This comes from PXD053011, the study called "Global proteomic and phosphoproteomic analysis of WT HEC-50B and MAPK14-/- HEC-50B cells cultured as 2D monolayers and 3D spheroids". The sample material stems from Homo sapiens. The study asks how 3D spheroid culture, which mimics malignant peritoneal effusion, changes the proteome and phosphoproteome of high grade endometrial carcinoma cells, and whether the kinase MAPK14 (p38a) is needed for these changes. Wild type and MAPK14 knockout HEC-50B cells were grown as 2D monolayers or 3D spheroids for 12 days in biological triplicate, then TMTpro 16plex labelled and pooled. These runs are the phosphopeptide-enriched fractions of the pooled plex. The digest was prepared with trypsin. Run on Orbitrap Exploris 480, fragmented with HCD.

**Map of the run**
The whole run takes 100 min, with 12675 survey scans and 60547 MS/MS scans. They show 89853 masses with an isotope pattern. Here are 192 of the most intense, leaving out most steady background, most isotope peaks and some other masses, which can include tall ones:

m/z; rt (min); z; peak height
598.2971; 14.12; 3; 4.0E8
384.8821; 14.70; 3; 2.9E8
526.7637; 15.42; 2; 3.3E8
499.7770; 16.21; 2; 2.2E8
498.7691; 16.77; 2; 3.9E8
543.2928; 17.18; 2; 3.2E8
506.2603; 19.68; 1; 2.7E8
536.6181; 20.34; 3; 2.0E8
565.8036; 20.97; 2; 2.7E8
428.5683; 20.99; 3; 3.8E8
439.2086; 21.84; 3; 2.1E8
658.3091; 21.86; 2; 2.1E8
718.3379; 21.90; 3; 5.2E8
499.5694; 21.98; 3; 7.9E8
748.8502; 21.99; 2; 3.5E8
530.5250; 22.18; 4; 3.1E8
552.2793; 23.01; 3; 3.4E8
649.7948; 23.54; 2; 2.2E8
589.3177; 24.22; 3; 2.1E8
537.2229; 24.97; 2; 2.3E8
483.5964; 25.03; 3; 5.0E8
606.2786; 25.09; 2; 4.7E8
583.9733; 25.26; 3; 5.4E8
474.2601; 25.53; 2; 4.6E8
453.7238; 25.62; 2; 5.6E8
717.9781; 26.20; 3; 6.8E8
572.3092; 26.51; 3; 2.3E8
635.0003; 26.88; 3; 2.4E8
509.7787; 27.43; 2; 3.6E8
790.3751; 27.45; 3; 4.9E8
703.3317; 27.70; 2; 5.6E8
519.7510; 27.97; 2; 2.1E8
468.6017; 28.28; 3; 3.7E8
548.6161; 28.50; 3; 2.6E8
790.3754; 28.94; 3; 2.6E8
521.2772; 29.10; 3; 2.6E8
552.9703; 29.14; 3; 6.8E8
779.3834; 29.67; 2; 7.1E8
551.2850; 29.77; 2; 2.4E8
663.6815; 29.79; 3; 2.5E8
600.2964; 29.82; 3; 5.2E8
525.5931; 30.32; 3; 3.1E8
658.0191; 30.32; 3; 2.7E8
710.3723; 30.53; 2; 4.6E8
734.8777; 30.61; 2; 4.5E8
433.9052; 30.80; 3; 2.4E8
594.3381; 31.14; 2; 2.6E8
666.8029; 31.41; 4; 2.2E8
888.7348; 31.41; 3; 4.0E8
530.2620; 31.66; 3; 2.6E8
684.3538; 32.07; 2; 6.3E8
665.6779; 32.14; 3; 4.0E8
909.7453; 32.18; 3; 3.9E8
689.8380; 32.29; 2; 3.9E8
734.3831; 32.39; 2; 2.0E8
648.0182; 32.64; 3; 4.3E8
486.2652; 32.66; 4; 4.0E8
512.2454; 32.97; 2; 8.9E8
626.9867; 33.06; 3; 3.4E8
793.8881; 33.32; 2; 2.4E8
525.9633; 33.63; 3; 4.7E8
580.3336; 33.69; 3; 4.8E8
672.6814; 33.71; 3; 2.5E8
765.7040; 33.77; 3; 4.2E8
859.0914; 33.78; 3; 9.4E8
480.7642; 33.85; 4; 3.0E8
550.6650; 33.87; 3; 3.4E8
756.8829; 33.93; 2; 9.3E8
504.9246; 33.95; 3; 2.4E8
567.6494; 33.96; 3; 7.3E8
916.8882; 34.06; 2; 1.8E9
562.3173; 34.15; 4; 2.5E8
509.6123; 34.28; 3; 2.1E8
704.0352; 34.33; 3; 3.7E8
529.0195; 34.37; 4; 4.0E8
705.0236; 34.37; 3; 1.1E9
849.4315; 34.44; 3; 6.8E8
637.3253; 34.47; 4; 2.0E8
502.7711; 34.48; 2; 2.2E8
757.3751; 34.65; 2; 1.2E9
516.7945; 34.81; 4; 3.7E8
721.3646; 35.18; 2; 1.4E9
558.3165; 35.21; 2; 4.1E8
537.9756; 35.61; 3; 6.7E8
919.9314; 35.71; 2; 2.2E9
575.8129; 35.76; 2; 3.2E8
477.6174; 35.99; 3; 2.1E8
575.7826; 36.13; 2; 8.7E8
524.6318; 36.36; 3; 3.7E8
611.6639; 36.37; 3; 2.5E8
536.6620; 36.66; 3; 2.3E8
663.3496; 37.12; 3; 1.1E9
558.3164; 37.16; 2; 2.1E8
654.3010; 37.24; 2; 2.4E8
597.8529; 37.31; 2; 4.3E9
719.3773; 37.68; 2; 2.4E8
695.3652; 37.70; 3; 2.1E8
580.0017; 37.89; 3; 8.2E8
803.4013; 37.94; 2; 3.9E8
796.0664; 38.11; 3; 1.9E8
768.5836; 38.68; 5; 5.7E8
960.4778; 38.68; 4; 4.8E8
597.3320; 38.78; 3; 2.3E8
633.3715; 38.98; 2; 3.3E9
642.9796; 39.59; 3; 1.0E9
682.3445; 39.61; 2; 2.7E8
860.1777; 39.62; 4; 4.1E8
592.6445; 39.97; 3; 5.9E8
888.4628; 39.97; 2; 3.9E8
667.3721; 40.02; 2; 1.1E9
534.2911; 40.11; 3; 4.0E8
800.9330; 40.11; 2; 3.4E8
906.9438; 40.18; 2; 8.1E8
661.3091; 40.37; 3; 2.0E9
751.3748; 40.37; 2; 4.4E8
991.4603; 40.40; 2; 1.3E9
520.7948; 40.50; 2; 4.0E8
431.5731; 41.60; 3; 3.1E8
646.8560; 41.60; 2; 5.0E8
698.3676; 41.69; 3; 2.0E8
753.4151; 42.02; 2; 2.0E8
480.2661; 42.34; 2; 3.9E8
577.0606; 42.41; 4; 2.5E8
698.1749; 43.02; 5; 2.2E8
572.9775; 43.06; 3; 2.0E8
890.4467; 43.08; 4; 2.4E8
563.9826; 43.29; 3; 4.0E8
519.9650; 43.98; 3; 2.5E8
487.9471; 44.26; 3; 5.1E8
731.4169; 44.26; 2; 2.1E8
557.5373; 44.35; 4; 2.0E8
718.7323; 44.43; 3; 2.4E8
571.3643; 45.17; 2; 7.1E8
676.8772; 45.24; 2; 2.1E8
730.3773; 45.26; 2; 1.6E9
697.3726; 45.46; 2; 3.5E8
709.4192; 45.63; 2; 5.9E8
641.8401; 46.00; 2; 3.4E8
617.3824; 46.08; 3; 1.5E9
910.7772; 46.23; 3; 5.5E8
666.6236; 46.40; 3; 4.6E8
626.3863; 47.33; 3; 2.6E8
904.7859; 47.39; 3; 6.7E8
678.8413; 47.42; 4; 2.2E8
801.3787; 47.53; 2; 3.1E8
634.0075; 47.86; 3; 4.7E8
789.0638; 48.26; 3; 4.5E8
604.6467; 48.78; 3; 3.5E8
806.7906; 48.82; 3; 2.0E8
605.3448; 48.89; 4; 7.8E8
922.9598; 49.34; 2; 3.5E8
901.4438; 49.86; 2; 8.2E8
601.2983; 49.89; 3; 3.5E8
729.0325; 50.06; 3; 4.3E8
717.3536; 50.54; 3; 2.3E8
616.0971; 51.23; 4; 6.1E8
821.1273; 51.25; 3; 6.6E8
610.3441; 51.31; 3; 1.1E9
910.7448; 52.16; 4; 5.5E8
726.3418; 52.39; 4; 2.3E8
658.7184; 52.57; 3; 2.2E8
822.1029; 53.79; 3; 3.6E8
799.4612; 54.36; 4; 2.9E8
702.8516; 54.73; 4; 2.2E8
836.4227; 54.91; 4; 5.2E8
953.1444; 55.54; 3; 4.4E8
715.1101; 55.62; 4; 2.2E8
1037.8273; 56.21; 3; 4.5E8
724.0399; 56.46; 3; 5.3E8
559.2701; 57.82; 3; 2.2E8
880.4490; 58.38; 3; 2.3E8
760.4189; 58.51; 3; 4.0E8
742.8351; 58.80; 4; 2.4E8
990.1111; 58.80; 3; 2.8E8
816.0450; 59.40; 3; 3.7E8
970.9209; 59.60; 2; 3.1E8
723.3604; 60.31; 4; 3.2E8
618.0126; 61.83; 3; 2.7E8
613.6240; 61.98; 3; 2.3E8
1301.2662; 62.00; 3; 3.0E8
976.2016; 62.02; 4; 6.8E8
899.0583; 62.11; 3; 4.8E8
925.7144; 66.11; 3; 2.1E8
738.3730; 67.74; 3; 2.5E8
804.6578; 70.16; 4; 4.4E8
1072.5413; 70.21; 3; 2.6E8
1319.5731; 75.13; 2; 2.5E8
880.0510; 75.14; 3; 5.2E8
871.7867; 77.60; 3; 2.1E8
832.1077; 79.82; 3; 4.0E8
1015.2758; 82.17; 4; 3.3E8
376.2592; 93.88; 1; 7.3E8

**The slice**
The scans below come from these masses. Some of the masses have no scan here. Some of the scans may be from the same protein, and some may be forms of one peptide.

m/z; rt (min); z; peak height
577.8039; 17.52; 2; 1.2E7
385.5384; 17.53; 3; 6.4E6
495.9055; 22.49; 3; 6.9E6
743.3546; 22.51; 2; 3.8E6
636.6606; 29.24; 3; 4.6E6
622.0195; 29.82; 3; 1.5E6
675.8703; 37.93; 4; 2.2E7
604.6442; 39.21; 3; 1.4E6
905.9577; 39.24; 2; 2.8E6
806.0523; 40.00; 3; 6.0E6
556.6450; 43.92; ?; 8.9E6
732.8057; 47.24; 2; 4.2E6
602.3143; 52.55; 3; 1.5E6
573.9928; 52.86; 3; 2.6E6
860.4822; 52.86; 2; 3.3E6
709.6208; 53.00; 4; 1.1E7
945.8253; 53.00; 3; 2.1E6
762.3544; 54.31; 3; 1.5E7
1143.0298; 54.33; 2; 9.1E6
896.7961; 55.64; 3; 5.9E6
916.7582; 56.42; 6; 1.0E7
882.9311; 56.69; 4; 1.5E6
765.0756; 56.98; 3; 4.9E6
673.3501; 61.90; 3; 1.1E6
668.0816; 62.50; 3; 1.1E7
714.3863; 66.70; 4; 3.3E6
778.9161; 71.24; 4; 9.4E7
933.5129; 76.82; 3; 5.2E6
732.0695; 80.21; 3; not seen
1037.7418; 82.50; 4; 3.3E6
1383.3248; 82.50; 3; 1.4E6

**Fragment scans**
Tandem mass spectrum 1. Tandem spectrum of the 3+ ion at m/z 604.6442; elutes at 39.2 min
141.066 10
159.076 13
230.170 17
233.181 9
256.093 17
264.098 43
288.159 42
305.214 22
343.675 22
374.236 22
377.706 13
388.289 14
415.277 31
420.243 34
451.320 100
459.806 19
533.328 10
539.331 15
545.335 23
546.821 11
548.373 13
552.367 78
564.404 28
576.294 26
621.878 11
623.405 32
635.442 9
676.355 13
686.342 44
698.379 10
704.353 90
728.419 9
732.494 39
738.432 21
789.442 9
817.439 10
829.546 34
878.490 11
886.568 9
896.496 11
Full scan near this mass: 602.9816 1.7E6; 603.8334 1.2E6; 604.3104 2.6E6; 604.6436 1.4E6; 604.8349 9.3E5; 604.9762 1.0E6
Peak identities: y1 at 451.320; y2 at 552.367; y3 at 623.405; y4 at 738.432; y6 at 896.496; b1 at 420.243; y6-H2O at 878.490; b3-H3PO4 at 576.294; b4-H3PO4 at 704.353; b5-H3PO4 at 817.439; int. GT-H2O at 141.066; int. GT at 159.076; tag ion at 305.214
Best match: [+304.2071]-DSS[+79.9663]QLGTDATK[+304.2071] selected as M+1
ID confidence: moderate, 70%
Other possibilities: [+304.2071]-DS[+79.9663]SQLGTDATK[+304.2071] selected as M+1 (very weak, 25%)
Same sequence; the site is what is uncertain.

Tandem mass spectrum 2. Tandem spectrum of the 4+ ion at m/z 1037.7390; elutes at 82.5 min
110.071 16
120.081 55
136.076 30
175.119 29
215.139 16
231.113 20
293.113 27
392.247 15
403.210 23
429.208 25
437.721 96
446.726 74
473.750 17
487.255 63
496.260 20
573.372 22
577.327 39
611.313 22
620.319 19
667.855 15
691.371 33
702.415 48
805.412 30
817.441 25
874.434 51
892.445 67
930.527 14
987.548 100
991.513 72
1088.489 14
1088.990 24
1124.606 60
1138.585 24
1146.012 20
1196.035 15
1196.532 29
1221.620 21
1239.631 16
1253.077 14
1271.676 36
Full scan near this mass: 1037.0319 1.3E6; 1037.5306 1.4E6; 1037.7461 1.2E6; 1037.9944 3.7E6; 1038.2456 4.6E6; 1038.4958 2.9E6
Peak identities: y1 at 175.119; y5 at 573.372; y6 at 702.415; y7 at 817.441; y8 at 930.527; y9 at 987.548; y10 at 1124.606; y11 at 1271.676; y19++ at 1088.489; y21++ at 1196.035; b1 at 392.247; b3 at 577.327; b4 at 691.371; b5 at 805.412; b6 at 892.445; b7 at 991.513; b8 at 1138.585; b9 at 1239.631; b6-H2O at 874.434; b9-H2O at 1221.620; int. TL at 215.139; int. YE at 293.113; immonium H at 110.071; immonium F at 120.081; immonium Y at 136.076; y19++ 13C at 1088.990; y21++ 13C at 1196.532
Best match: [+304.2071]-SGQNNSVFTLYELTNGEDTEDEEFHGLDEATLLR
ID confidence: strong, 90%

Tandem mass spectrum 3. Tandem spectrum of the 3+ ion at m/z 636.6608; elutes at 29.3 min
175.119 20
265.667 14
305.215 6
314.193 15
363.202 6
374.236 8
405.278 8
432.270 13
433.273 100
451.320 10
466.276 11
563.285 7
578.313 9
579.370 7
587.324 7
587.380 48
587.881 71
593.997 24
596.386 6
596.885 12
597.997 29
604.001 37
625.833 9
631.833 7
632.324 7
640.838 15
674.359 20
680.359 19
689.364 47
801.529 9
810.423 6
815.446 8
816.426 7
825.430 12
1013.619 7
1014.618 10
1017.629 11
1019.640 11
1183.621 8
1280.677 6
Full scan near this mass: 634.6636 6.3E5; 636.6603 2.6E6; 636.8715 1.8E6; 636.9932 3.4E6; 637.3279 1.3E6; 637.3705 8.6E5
Peak identities: y1 at 175.119; b1 at 433.273; y2-NH3 at 314.193; y7-H3PO4 at 815.446; y11-H3PO4 at 1183.621; y12-H3PO4 at 1280.677; y12-H3PO4++ at 640.838; y13-H3PO4++ at 689.364; a1 at 405.278; precursor-H3PO4+++ at 604.001; int. PPPA at 363.202; int. PPPAAE at 563.285; tag ion at 305.215
Best match: [+304.2071]-QPPPAAESQSS[+79.9663]LRR
ID confidence: weak, 40%
Other possibilities: [+304.2071]-QPPPAAESQS[+79.9663]SLRR (very weak, 30%); [+304.2071]-QPPPAAES[+79.9663]QSSLRR (very weak, 20%)
Same sequence; the site is what is uncertain.

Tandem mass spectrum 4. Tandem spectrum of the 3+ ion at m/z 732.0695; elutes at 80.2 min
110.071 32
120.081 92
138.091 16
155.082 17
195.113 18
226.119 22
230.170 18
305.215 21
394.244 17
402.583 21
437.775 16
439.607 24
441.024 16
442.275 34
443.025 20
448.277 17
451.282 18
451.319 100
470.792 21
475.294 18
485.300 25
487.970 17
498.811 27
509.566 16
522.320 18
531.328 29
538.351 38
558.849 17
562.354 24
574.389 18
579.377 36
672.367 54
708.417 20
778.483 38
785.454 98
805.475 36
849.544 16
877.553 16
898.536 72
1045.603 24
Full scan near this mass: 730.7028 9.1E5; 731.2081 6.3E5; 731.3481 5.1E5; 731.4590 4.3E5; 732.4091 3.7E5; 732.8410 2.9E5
Peak identities: y1 at 451.319; y2 at 579.377; y3 at 708.417; y4 at 805.475; b3 at 672.367; b4 at 785.454; b5 at 898.536; b6 at 1045.603; y2-NH3 at 562.354; immonium F at 120.081; tag ion at 305.215
Best match: [+304.2071]-YFGLLFQESPEQK[+304.2071]
ID confidence: very strong, 99%

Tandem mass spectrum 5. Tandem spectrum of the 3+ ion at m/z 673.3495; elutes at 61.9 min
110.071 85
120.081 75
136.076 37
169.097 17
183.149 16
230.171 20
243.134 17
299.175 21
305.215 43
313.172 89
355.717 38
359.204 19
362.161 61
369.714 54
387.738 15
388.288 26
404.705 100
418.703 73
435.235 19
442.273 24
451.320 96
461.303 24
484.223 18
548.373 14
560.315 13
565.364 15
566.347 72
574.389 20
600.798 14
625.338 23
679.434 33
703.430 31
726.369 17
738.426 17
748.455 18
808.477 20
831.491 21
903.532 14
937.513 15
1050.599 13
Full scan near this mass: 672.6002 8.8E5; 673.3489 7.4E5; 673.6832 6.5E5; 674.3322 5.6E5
Peak identities: y1 at 451.320; y2 at 566.347; y3 at 679.434; y4 at 808.477; y5 at 937.513; y6 at 1050.599; b1 at 442.273; b3++ at 362.161; b4++ at 418.703; b5++ at 484.223; b3-H3PO4 at 625.338; b3-H3PO4++ at 313.172; b4-H3PO4 at 738.426; b4-H3PO4++ at 369.714; b5-H3PO4++ at 435.235; int. LE at 243.134; immonium H at 110.071; tag ion at 305.215
Best match: [+304.2071]-HS[+79.9663]NLMLEELDK[+304.2071] selected as M+1
ID confidence: very strong, 99%

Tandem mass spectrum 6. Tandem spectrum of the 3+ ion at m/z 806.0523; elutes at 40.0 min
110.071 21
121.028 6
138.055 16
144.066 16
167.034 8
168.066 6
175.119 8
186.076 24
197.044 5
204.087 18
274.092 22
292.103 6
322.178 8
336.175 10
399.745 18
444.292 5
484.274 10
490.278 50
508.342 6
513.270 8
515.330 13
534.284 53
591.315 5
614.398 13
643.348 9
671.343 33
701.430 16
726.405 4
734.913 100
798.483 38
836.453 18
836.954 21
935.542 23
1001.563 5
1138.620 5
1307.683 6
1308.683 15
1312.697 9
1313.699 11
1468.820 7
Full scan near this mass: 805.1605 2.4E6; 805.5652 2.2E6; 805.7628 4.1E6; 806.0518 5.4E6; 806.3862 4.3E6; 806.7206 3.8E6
Peak identities: y1 at 175.119; y4 at 444.292; y5 at 515.330; y6 at 614.398; y7 at 701.430; y8 at 798.483; y8++ at 399.745; y9 at 935.542; b3 at 534.284; b4 at 671.343; b4++ at 336.175; b8++ at 513.270; b10++ at 591.315; a4 at 643.348; HexNAc fragment at 138.055; HexNAc fragment at 144.066; HexNAc-2H2O at 168.066; HexNAc-H2O at 186.076; HexNAc at 204.087; NeuAc-H2O at 274.092; NeuAc at 292.103; Y0+++ at 490.278; Y0++ at 734.913; Y1++ at 836.453; Y0 at 1468.820; immonium H at 110.071; Y1++ 13C at 836.954
Best match: [+304.2071]-GGDHPS[+947.3230]VAVGIR
ID confidence: strong, 90%

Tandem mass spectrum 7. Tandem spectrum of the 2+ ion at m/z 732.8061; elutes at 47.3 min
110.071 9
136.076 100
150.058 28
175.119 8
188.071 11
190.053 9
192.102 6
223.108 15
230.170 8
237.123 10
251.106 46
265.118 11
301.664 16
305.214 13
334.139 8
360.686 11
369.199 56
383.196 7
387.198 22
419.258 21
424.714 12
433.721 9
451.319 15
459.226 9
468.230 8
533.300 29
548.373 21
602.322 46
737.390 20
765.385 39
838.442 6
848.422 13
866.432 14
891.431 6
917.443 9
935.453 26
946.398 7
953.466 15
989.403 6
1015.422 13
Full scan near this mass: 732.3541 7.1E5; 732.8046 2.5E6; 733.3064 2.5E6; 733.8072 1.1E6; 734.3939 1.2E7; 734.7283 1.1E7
Peak identities: y1 at 150.058; y2 at 251.106; b1 at 419.258; b2 at 533.300; b3-H3PO4 at 602.322; b4-H3PO4 at 765.385; b5-H3PO4 at 866.432; b5-H2O at 946.398; b6-H3PO4 at 953.466; int. YT-CO at 237.123; int. YT at 265.118; immonium Y at 136.076; tag ion at 305.214
Best match: [+304.2071]-NNS[+79.9663]YTSYTM
ID confidence: very strong, 99%

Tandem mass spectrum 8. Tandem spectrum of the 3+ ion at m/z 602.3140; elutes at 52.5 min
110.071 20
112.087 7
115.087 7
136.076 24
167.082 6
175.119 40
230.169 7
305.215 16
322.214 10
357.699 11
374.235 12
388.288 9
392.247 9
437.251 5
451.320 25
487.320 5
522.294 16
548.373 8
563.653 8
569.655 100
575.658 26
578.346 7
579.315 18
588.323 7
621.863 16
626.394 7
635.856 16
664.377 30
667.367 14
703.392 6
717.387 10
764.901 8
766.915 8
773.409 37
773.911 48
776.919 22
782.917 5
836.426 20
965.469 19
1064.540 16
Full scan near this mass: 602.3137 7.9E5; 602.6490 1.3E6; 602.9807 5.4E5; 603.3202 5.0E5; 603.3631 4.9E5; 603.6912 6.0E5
Peak identities: y1 at 175.119; y3 at 437.251; y5 at 664.377; y7 at 836.426; y8 at 965.469; y9 at 1064.540; y11++ at 667.367; b2-H3PO4 at 487.320; b3-H3PO4++ at 322.214; b7-H3PO4++ at 522.294; b8-H3PO4++ at 579.315; b9-H3PO4++ at 635.856; b10-H3PO4++ at 717.387; precursor-H3PO4+++ at 569.655; immonium R-NH3 at 112.087; immonium Y at 136.076; tag ion at 305.215
Best match: [+304.2071]-S[+79.9663]LRVEGDNIYVR
ID confidence: very strong, 99%

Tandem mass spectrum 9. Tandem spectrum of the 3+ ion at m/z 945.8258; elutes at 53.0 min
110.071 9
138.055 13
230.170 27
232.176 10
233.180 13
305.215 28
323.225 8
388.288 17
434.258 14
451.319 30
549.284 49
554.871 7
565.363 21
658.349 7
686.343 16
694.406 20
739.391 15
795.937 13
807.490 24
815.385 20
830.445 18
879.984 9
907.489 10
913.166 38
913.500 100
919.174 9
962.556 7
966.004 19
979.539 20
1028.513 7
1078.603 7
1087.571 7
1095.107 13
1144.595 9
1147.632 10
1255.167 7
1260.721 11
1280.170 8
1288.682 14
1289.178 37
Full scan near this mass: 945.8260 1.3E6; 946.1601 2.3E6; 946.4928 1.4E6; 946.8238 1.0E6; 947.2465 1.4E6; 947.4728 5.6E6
Peak identities: y1 at 451.319; y2 at 565.363; y3 at 694.406; y4 at 807.490; y6 at 979.539; y7 at 1078.603; b1 at 434.258; b2 at 549.284; b3 at 686.343; b4 at 815.385; b7++ at 739.391; b8++ at 795.937; y8-H3PO4 at 1147.632; y9-H3PO4 at 1260.721; y14-H3PO4++ at 1095.107; b9-H3PO4++ at 830.445; b10-H3PO4++ at 879.984; b12-H3PO4++ at 966.004; a3 at 658.349; precursor-H3PO4+++ at 913.166; immonium H at 110.071; tag ion at 305.215; precursor-H3PO4+++ 13C at 913.500
Best match: [+304.2071]-EDHEETK[+304.2071]LS[+79.9663]VGDIENK[+304.2071]
ID confidence: very strong, 99%

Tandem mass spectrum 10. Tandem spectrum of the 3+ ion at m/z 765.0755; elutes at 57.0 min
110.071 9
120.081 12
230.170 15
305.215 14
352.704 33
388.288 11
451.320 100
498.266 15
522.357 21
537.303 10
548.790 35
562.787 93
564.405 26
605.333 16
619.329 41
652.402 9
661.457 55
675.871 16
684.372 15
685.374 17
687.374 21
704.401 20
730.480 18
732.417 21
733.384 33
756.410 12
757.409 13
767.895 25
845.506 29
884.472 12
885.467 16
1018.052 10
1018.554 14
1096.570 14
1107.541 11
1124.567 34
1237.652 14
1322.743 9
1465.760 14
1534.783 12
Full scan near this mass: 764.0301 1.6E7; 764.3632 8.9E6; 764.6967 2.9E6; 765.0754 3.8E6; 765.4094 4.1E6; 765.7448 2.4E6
Peak identities: none
Best match: unidentified

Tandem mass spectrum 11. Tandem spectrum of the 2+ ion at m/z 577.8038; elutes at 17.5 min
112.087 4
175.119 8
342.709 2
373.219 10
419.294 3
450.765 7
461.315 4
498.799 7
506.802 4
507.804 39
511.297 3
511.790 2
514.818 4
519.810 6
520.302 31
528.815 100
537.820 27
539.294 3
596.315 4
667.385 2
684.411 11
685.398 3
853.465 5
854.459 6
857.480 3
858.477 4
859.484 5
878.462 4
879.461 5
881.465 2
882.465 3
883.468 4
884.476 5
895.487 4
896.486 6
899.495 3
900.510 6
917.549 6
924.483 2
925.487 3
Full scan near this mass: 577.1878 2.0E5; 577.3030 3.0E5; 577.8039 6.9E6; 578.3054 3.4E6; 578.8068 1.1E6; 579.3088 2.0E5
Peak identities: y1 at 175.119; y3 at 373.219; b1 at 461.315; y5-H3PO4 at 539.294; y6-H3PO4 at 596.315; b4-H3PO4 at 684.411; b4-H3PO4++ at 342.709; precursor-H3PO4++ at 528.815; immonium R-NH3 at 112.087
Best match: [+304.2071]-RGPS[+79.9663]PTR
ID confidence: strong, 95%

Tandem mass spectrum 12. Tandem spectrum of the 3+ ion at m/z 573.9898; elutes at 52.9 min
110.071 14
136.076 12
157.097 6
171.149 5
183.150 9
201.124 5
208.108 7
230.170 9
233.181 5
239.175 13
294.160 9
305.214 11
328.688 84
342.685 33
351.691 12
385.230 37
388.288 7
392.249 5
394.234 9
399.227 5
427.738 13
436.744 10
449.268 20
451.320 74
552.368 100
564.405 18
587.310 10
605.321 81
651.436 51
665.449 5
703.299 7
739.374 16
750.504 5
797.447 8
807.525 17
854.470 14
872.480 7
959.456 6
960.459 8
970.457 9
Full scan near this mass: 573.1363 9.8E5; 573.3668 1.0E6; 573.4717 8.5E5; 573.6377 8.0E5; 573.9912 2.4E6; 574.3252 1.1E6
Peak identities: y1 at 451.320; y2 at 552.368; y3 at 651.436; y4 at 750.504; y5 at 807.525; b1 at 392.249; b2 at 449.268; b4 at 703.299; b7 at 970.457; b4-H3PO4 at 605.321; b7-H3PO4 at 872.480; int. GV at 157.097; int. VT at 201.124; tag ion at 305.214
Best match: [+304.2071]-SGSS[+79.9663]PLGVVTK[+304.2071]
ID confidence: moderate, 75%
Other possibilities: [+304.2071]-SGS[+79.9663]SPLGVVTK[+304.2071] (very weak, 25%)
Same sequence; the site is what is uncertain.

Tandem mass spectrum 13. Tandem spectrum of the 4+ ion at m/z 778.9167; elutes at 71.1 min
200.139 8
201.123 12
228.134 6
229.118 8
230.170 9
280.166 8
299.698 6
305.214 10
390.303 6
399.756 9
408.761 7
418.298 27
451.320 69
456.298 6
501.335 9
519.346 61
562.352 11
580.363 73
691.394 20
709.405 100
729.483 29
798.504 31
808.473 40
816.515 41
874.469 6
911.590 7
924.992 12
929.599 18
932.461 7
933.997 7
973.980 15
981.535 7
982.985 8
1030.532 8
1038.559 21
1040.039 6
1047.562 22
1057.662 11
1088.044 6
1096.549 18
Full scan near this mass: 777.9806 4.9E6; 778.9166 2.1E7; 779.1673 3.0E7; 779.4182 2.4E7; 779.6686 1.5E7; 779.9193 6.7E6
Peak identities: y1 at 451.320; y2 at 580.363; y3 at 709.405; y4 at 808.473; b1 at 418.298; b2 at 519.346; b4 at 729.483; b5 at 816.515; b6 at 929.599; b7 at 1057.662; b14++ at 932.461; b15++ at 982.985; b17++ at 1096.549; y2-H2O at 562.352; y3-H2O at 691.394; b2-H2O at 501.335; b5-H2O at 798.504; b6-H2O at 911.590; b15-H3PO4++ at 933.997; b15-H2O++ at 973.980; b16-H2O++ at 1030.532; b17-H3PO4++ at 1047.562; b17-NH3++ at 1088.044; a1 at 390.303; int. LN-CO at 200.139; int. LS at 201.123; int. LN at 228.134; int. VE at 229.118; tag ion at 305.214
Best match: [+304.2071]-ITPLSLQTQGSS[+79.9663]HETLNIVEEK[+304.2071]
ID confidence: very weak, 35%
Other possibilities: [+304.2071]-ITPLSLQTQGS[+79.9663]SHETLNIVEEK[+304.2071] (very weak, 35%); [+304.2071]-ITPLSLQT[+79.9663]QGSSHETLNIVEEK[+304.2071] (very weak, 20%)
Same sequence; the site is what is uncertain.

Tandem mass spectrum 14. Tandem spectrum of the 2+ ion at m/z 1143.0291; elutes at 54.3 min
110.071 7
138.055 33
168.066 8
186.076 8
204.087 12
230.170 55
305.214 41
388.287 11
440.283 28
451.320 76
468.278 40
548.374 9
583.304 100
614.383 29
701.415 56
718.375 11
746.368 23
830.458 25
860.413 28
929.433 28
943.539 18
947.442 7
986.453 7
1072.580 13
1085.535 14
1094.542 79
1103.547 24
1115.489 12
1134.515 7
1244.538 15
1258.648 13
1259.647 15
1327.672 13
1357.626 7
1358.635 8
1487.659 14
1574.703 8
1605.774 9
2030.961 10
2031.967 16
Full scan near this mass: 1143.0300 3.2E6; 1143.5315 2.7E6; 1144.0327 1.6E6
Peak identities: y1 at 451.320; y2 at 614.383; y3 at 701.415; y4 at 830.458; y5 at 943.539; y6 at 1072.580; y8 at 1258.648; b1 at 468.278; b2 at 583.304; b3 at 746.368; b4 at 860.413; y9-H3PO4 at 1327.672; b5-H3PO4 at 929.433; b6-H3PO4 at 986.453; b7-H3PO4 at 1115.489; b8-H3PO4 at 1244.538; b9-H3PO4 at 1357.626; a1 at 440.283; a3 at 718.375; precursor-NH3++ at 1134.515; tag ion at 305.214; y8 13C at 1259.647; b9-H3PO4 13C at 1358.635
Best match: [+304.2071]-YDYNS[+79.9663]GEELESYK[+304.2071]
ID confidence: very strong, 99%

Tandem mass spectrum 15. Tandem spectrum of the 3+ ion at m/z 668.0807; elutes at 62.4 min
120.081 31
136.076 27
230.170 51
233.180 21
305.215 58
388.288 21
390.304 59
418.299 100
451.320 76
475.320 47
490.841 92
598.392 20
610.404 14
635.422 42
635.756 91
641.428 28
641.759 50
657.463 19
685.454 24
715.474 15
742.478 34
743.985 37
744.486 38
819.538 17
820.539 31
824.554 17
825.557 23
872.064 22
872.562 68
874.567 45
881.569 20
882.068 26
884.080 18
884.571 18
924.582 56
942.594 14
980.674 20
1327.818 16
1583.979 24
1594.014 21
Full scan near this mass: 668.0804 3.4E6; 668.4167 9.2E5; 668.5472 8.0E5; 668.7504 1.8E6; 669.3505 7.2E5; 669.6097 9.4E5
Peak identities: y1 at 451.320; y3 at 980.674; y3++ at 490.841; b1 at 418.299; b2 at 475.320; b4 at 685.454; b5 at 742.478; y6-H3PO4++ at 610.404; y8-H3PO4++ at 715.474; y9-H3PO4++ at 743.985; b7-H3PO4 at 924.582; a1 at 390.304; a4 at 657.463; precursor-H3PO4+++ at 635.422; tag ion at 305.215; precursor-H3PO4+++ 13C at 635.756; y9-H3PO4++ 13C at 744.486
Best match: [+304.2071]-IGPLGLS[+79.9663]PK[+304.2071]K[+304.2071]
ID confidence: very strong, 99%

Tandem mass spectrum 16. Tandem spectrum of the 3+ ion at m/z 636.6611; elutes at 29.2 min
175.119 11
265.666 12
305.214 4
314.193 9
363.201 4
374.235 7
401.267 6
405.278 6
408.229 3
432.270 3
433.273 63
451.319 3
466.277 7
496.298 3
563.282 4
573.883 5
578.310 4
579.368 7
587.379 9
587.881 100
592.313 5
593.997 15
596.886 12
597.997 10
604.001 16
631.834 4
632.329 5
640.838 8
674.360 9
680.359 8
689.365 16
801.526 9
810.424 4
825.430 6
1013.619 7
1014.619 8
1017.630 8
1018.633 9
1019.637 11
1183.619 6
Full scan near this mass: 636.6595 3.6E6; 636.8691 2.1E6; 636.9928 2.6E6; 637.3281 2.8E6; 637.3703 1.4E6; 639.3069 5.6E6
Peak identities: y1 at 175.119; b1 at 433.273; y2-NH3 at 314.193; y7-H3PO4++ at 408.229; y11-H3PO4 at 1183.619; y11-H3PO4++ at 592.313; y12-H3PO4++ at 640.838; y13-H3PO4++ at 689.365; a1 at 405.278; precursor-H3PO4+++ at 604.001; int. PPPA at 363.201; int. PPPAAE at 563.282; tag ion at 305.214
Best match: [+304.2071]-QPPPAAESQSS[+79.9663]LRR
ID confidence: very weak, 35%
Other possibilities: [+304.2071]-QPPPAAESQS[+79.9663]SLRR (very weak, 30%); [+304.2071]-QPPPAAES[+79.9663]QSSLRR (very weak, 25%)
Same sequence; the site is what is uncertain.

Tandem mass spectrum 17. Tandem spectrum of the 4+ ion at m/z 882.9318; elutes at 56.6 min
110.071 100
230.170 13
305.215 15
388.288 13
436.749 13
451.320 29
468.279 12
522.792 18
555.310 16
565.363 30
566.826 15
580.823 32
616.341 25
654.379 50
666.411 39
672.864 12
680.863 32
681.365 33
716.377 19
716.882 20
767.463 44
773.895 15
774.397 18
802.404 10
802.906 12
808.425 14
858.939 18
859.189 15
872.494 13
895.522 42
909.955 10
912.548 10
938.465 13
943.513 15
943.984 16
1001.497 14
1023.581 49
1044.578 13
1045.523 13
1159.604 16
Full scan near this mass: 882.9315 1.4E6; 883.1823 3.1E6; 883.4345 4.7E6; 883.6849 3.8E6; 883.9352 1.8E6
Peak identities: y1 at 451.320; y2 at 565.363; y3 at 666.411; b1 at 468.279; b2 at 555.310; b3 at 654.379; b4 at 767.463; b5 at 895.522; b6 at 1023.581; b7++ at 580.823; b8++ at 616.341; b9++ at 680.863; b10++ at 716.377; y5-H3PO4 at 872.494; y5-H3PO4++ at 436.749; y7-H3PO4 at 1044.578; y7-H3PO4++ at 522.792; y8-H3PO4 at 1159.604; immonium H at 110.071; tag ion at 305.215; b9++ 13C at 681.365; b10++ 13C at 716.882
Best match: [+304.2071]-YSVLQQHAEANGVDGVDALDTAS[+79.9663]HTNK[+304.2071]
ID confidence: strong, 90%

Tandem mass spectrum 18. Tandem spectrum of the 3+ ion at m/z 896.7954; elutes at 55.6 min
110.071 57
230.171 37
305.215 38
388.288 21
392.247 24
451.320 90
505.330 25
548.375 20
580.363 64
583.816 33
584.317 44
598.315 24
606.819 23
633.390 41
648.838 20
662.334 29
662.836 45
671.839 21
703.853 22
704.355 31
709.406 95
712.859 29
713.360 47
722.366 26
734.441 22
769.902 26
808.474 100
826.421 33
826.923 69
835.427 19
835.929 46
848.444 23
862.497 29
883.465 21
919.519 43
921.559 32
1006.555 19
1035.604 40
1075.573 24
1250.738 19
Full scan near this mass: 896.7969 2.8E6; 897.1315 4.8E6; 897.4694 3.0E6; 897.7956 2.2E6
Peak identities: y1 at 451.320; y2 at 580.363; y3 at 709.406; y4 at 808.474; y5 at 921.559; y6 at 1035.604; b1 at 392.247; b2 at 505.330; b3 at 633.390; b4 at 734.441; b5 at 862.497; b6 at 919.519; b7 at 1006.555; b8-H3PO4 at 1075.573; b9-H3PO4++ at 606.819; b13-H3PO4++ at 835.427; immonium H at 110.071; tag ion at 305.215
Best match: [+304.2071]-SLQTQGSS[+79.9663]HETLNIVEEK[+304.2071]
ID confidence: strong, 90%
Other possibilities: [+304.2071]-SLQTQGS[+79.9663]SHETLNIVEEK[+304.2071] (very weak, 5%)
Same sequence; the site is what is uncertain.

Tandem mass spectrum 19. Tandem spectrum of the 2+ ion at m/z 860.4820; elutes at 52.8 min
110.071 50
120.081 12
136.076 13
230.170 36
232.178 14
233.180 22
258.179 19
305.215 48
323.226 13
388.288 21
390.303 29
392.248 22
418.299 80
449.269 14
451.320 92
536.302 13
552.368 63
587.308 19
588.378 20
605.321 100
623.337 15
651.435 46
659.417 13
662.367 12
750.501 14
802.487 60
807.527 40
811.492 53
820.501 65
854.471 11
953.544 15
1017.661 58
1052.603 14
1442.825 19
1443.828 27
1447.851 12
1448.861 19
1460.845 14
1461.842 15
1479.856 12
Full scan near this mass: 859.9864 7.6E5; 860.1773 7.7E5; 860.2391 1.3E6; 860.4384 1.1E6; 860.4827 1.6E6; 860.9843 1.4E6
Peak identities: y1 at 451.320; y2 at 552.368; y3 at 651.435; y4 at 750.501; y5 at 807.527; y7 at 1017.661; b1 at 392.248; b2 at 449.269; b3 at 536.302; b4-H3PO4 at 605.321; precursor-H3PO4++ at 811.492; tag ion at 305.215
Best match: [+304.2071]-SGSS[+79.9663]PLGVVTK[+304.2071]
ID confidence: very strong, 99%

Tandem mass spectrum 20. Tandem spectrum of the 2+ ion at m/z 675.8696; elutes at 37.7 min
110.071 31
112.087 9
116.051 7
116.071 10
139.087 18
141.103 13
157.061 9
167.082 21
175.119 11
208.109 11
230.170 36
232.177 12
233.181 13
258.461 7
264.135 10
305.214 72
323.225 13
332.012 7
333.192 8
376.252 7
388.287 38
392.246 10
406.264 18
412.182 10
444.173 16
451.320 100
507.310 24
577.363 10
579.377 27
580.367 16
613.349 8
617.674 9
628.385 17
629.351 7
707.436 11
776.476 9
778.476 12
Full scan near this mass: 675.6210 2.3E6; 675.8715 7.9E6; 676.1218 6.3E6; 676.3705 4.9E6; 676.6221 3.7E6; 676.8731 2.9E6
Peak identities: none
Best match: no confident match

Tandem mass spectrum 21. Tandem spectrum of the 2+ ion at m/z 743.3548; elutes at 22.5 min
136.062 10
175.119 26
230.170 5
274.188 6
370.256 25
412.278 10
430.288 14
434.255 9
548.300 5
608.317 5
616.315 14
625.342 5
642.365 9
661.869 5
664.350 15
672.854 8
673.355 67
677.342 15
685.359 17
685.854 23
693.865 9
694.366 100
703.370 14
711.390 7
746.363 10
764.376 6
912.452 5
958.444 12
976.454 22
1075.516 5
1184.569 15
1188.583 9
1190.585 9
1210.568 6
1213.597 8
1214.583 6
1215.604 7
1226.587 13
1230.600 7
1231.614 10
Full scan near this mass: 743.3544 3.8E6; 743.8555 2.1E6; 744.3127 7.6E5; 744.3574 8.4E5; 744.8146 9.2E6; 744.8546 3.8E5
Peak identities: y1 at 175.119; y3 at 430.288; y5 at 642.365; b1 at 434.255; b2 at 548.300; b3 at 677.342; y3-H2O at 412.278; y5-NH3 at 625.342; y6-H3PO4 at 711.390; b4-H3PO4 at 746.363; b6-H3PO4 at 958.444; precursor-H3PO4++ at 694.366
Best match: [+304.2071]-ENES[+79.9663]PDVRR
ID confidence: very strong, 98%

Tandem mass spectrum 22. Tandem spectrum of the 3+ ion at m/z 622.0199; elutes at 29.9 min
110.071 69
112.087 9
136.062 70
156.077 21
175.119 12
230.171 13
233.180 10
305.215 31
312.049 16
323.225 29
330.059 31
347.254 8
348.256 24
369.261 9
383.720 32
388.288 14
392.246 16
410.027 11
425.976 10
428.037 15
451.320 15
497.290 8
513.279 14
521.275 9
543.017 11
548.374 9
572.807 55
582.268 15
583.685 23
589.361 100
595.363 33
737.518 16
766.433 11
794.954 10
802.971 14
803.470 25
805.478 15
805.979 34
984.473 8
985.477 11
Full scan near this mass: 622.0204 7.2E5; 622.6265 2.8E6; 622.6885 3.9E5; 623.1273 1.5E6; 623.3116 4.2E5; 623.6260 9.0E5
Peak identities: y1 at 175.119; y5 at 513.279; y7 at 766.433; y7++ at 383.720; b1 at 737.518; b1++ at 369.261; precursor-H3PO4+++ at 589.361; immonium R-NH3 at 112.087; tag ion at 305.215
Best match: [+304.2071]-K[+304.2071]PPS[+79.9663]PRPGSPR
ID confidence: strong, 90%

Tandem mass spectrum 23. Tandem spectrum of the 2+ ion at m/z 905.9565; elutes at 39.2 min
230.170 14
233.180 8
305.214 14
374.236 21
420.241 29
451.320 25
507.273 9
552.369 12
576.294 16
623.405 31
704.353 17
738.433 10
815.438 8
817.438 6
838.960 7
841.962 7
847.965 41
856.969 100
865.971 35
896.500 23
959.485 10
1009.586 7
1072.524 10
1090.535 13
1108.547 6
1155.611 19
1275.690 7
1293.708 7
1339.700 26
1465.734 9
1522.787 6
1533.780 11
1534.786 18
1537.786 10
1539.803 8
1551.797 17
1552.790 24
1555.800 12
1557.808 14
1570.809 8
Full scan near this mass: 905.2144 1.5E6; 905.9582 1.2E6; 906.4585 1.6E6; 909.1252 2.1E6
Peak identities: y1 at 451.320; y2 at 552.369; y3 at 623.405; y4 at 738.433; y6 at 896.500; y7 at 1009.586; b1 at 420.241; b2 at 507.273; y10-H3PO4 at 1293.708; b3-H3PO4 at 576.294; b4-H3PO4 at 704.353; b5-H3PO4 at 817.438; b8-H3PO4 at 1090.535; precursor-H3PO4++ at 856.969; tag ion at 305.214
Best match: [+304.2071]-DSS[+79.9663]QLGTDATK[+304.2071]
ID confidence: very strong, 98%

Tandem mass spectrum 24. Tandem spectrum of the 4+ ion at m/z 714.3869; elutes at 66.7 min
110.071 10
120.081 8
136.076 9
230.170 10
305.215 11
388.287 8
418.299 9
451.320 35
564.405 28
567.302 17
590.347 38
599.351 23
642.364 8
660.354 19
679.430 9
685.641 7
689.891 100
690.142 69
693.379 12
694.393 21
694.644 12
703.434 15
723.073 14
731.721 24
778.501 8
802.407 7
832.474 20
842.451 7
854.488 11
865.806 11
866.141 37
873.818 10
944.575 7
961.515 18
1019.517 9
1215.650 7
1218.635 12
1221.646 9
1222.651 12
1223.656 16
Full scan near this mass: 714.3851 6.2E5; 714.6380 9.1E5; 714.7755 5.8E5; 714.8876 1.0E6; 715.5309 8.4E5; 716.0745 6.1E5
Peak identities: y1 at 451.320; y2 at 564.405; y3 at 679.430; y4 at 778.501; b1 at 418.299; b3 at 590.347; b4 at 703.434; b5 at 832.474; b6 at 961.515; b12+++ at 567.302; y6-H3PO4 at 944.575; precursor-H3PO4++++ at 689.891; tag ion at 305.215; precursor-H3PO4++++ 13C at 690.142
Best match: [+304.2071]-LGDLEEAPERERLPS[+79.9663]VDLK[+304.2071]
ID confidence: very strong, 99%

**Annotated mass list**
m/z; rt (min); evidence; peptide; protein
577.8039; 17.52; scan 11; [+304.2071]-RGPS[+79.9663]PTR; ZNF516
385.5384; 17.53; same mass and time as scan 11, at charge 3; [+304.2071]-RGPS[+79.9663]PTR; ZNF516
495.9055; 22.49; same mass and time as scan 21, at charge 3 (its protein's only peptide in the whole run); [+304.2071]-ENES[+79.9663]PDVRR; THOC1 (rests on one peptide)
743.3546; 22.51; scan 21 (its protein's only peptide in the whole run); [+304.2071]-ENES[+79.9663]PDVRR; THOC1 (rests on one peptide)
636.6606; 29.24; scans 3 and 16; [+304.2071]-QPPPAAESQSS[+79.9663]LRR (site uncertain); EPB41L2
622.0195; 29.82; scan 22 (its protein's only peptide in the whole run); [+304.2071]-K[+304.2071]PPS[+79.9663]PRPGSPR; KLRG2 (rests on one peptide)
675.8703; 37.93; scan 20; unknown; -
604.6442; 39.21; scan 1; [+304.2071]-DSS[+79.9663]QLGTDATK[+304.2071] selected as M+1 (site uncertain); EPB41L2
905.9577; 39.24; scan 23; [+304.2071]-DSS[+79.9663]QLGTDATK[+304.2071]; EPB41L2
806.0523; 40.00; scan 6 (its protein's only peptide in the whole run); [+304.2071]-GGDHPS[+947.3230]VAVGIR; MGAT2 (rests on one peptide)
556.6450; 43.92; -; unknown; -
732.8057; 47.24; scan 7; [+304.2071]-NNS[+79.9663]YTSYTM; SLC20A1
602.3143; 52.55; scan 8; [+304.2071]-S[+79.9663]LRVEGDNIYVR; EPB41L2
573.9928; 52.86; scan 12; [+304.2071]-SGSS[+79.9663]PLGVVTK[+304.2071] (site uncertain); ZNF516
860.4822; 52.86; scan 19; [+304.2071]-SGSS[+79.9663]PLGVVTK[+304.2071]; ZNF516
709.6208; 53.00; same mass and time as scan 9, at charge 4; [+304.2071]-EDHEETK[+304.2071]LS[+79.9663]VGDIENK[+304.2071]; SLC20A1
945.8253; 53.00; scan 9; [+304.2071]-EDHEETK[+304.2071]LS[+79.9663]VGDIENK[+304.2071]; SLC20A1
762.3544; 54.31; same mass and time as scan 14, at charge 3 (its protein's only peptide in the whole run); [+304.2071]-YDYNS[+79.9663]GEELESYK[+304.2071]; STRAP (rests on one peptide)
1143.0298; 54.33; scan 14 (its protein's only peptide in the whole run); [+304.2071]-YDYNS[+79.9663]GEELESYK[+304.2071]; STRAP (rests on one peptide)
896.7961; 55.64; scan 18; [+304.2071]-SLQTQGSS[+79.9663]HETLNIVEEK[+304.2071] (site uncertain); EPB41L2
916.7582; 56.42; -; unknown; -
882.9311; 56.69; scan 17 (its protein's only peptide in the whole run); [+304.2071]-YSVLQQHAEANGVDGVDALDTAS[+79.9663]HTNK[+304.2071]; SORT1 (rests on one peptide)
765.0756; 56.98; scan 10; unknown; -
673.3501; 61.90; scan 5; [+304.2071]-HS[+79.9663]NLMLEELDK[+304.2071] selected as M+1; EPB41L2
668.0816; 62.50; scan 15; [+304.2071]-IGPLGLS[+79.9663]PK[+304.2071]K[+304.2071]; RPL12
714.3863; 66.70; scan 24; [+304.2071]-LGDLEEAPERERLPS[+79.9663]VDLK[+304.2071]; SLC20A1
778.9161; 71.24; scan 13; [+304.2071]-ITPLSLQTQGSS[+79.9663]HETLNIVEEK[+304.2071] (site uncertain); EPB41L2
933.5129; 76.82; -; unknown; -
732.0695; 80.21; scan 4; [+304.2071]-YFGLLFQESPEQK[+304.2071]; EPB41L2
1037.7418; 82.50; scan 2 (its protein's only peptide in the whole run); [+304.2071]-SGQNNSVFTLYELTNGEDTEDEEFHGLDEATLLR; VPS25 (rests on one peptide)
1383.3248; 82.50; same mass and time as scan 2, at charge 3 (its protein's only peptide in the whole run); [+304.2071]-SGQNNSVFTLYELTNGEDTEDEEFHGLDEATLLR; VPS25 (rests on one peptide)

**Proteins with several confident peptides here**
- Scans 1, 3, 4, 5, 8, 13, 16, 18 and 23: 7 peptides of Band 4.1-like protein 2 (EPB41L2, O43491). These scans cover residues 14-24, 48-61, 258-270, 614-636 and 672-693 of its 1005 residues.
- Scans 7, 9 and 24: 3 peptides of Sodium-dependent phosphate transporter 1 (SLC20A1, Q8WUM9). These scans cover residues 280-295, 321-339 and 415-423 of its 679 residues.
- Scans 11, 12 and 19: 2 peptides of Zinc finger protein 516 (ZNF516, Q92618). These scans cover residues 13-19 and 849-859 of its 1163 residues.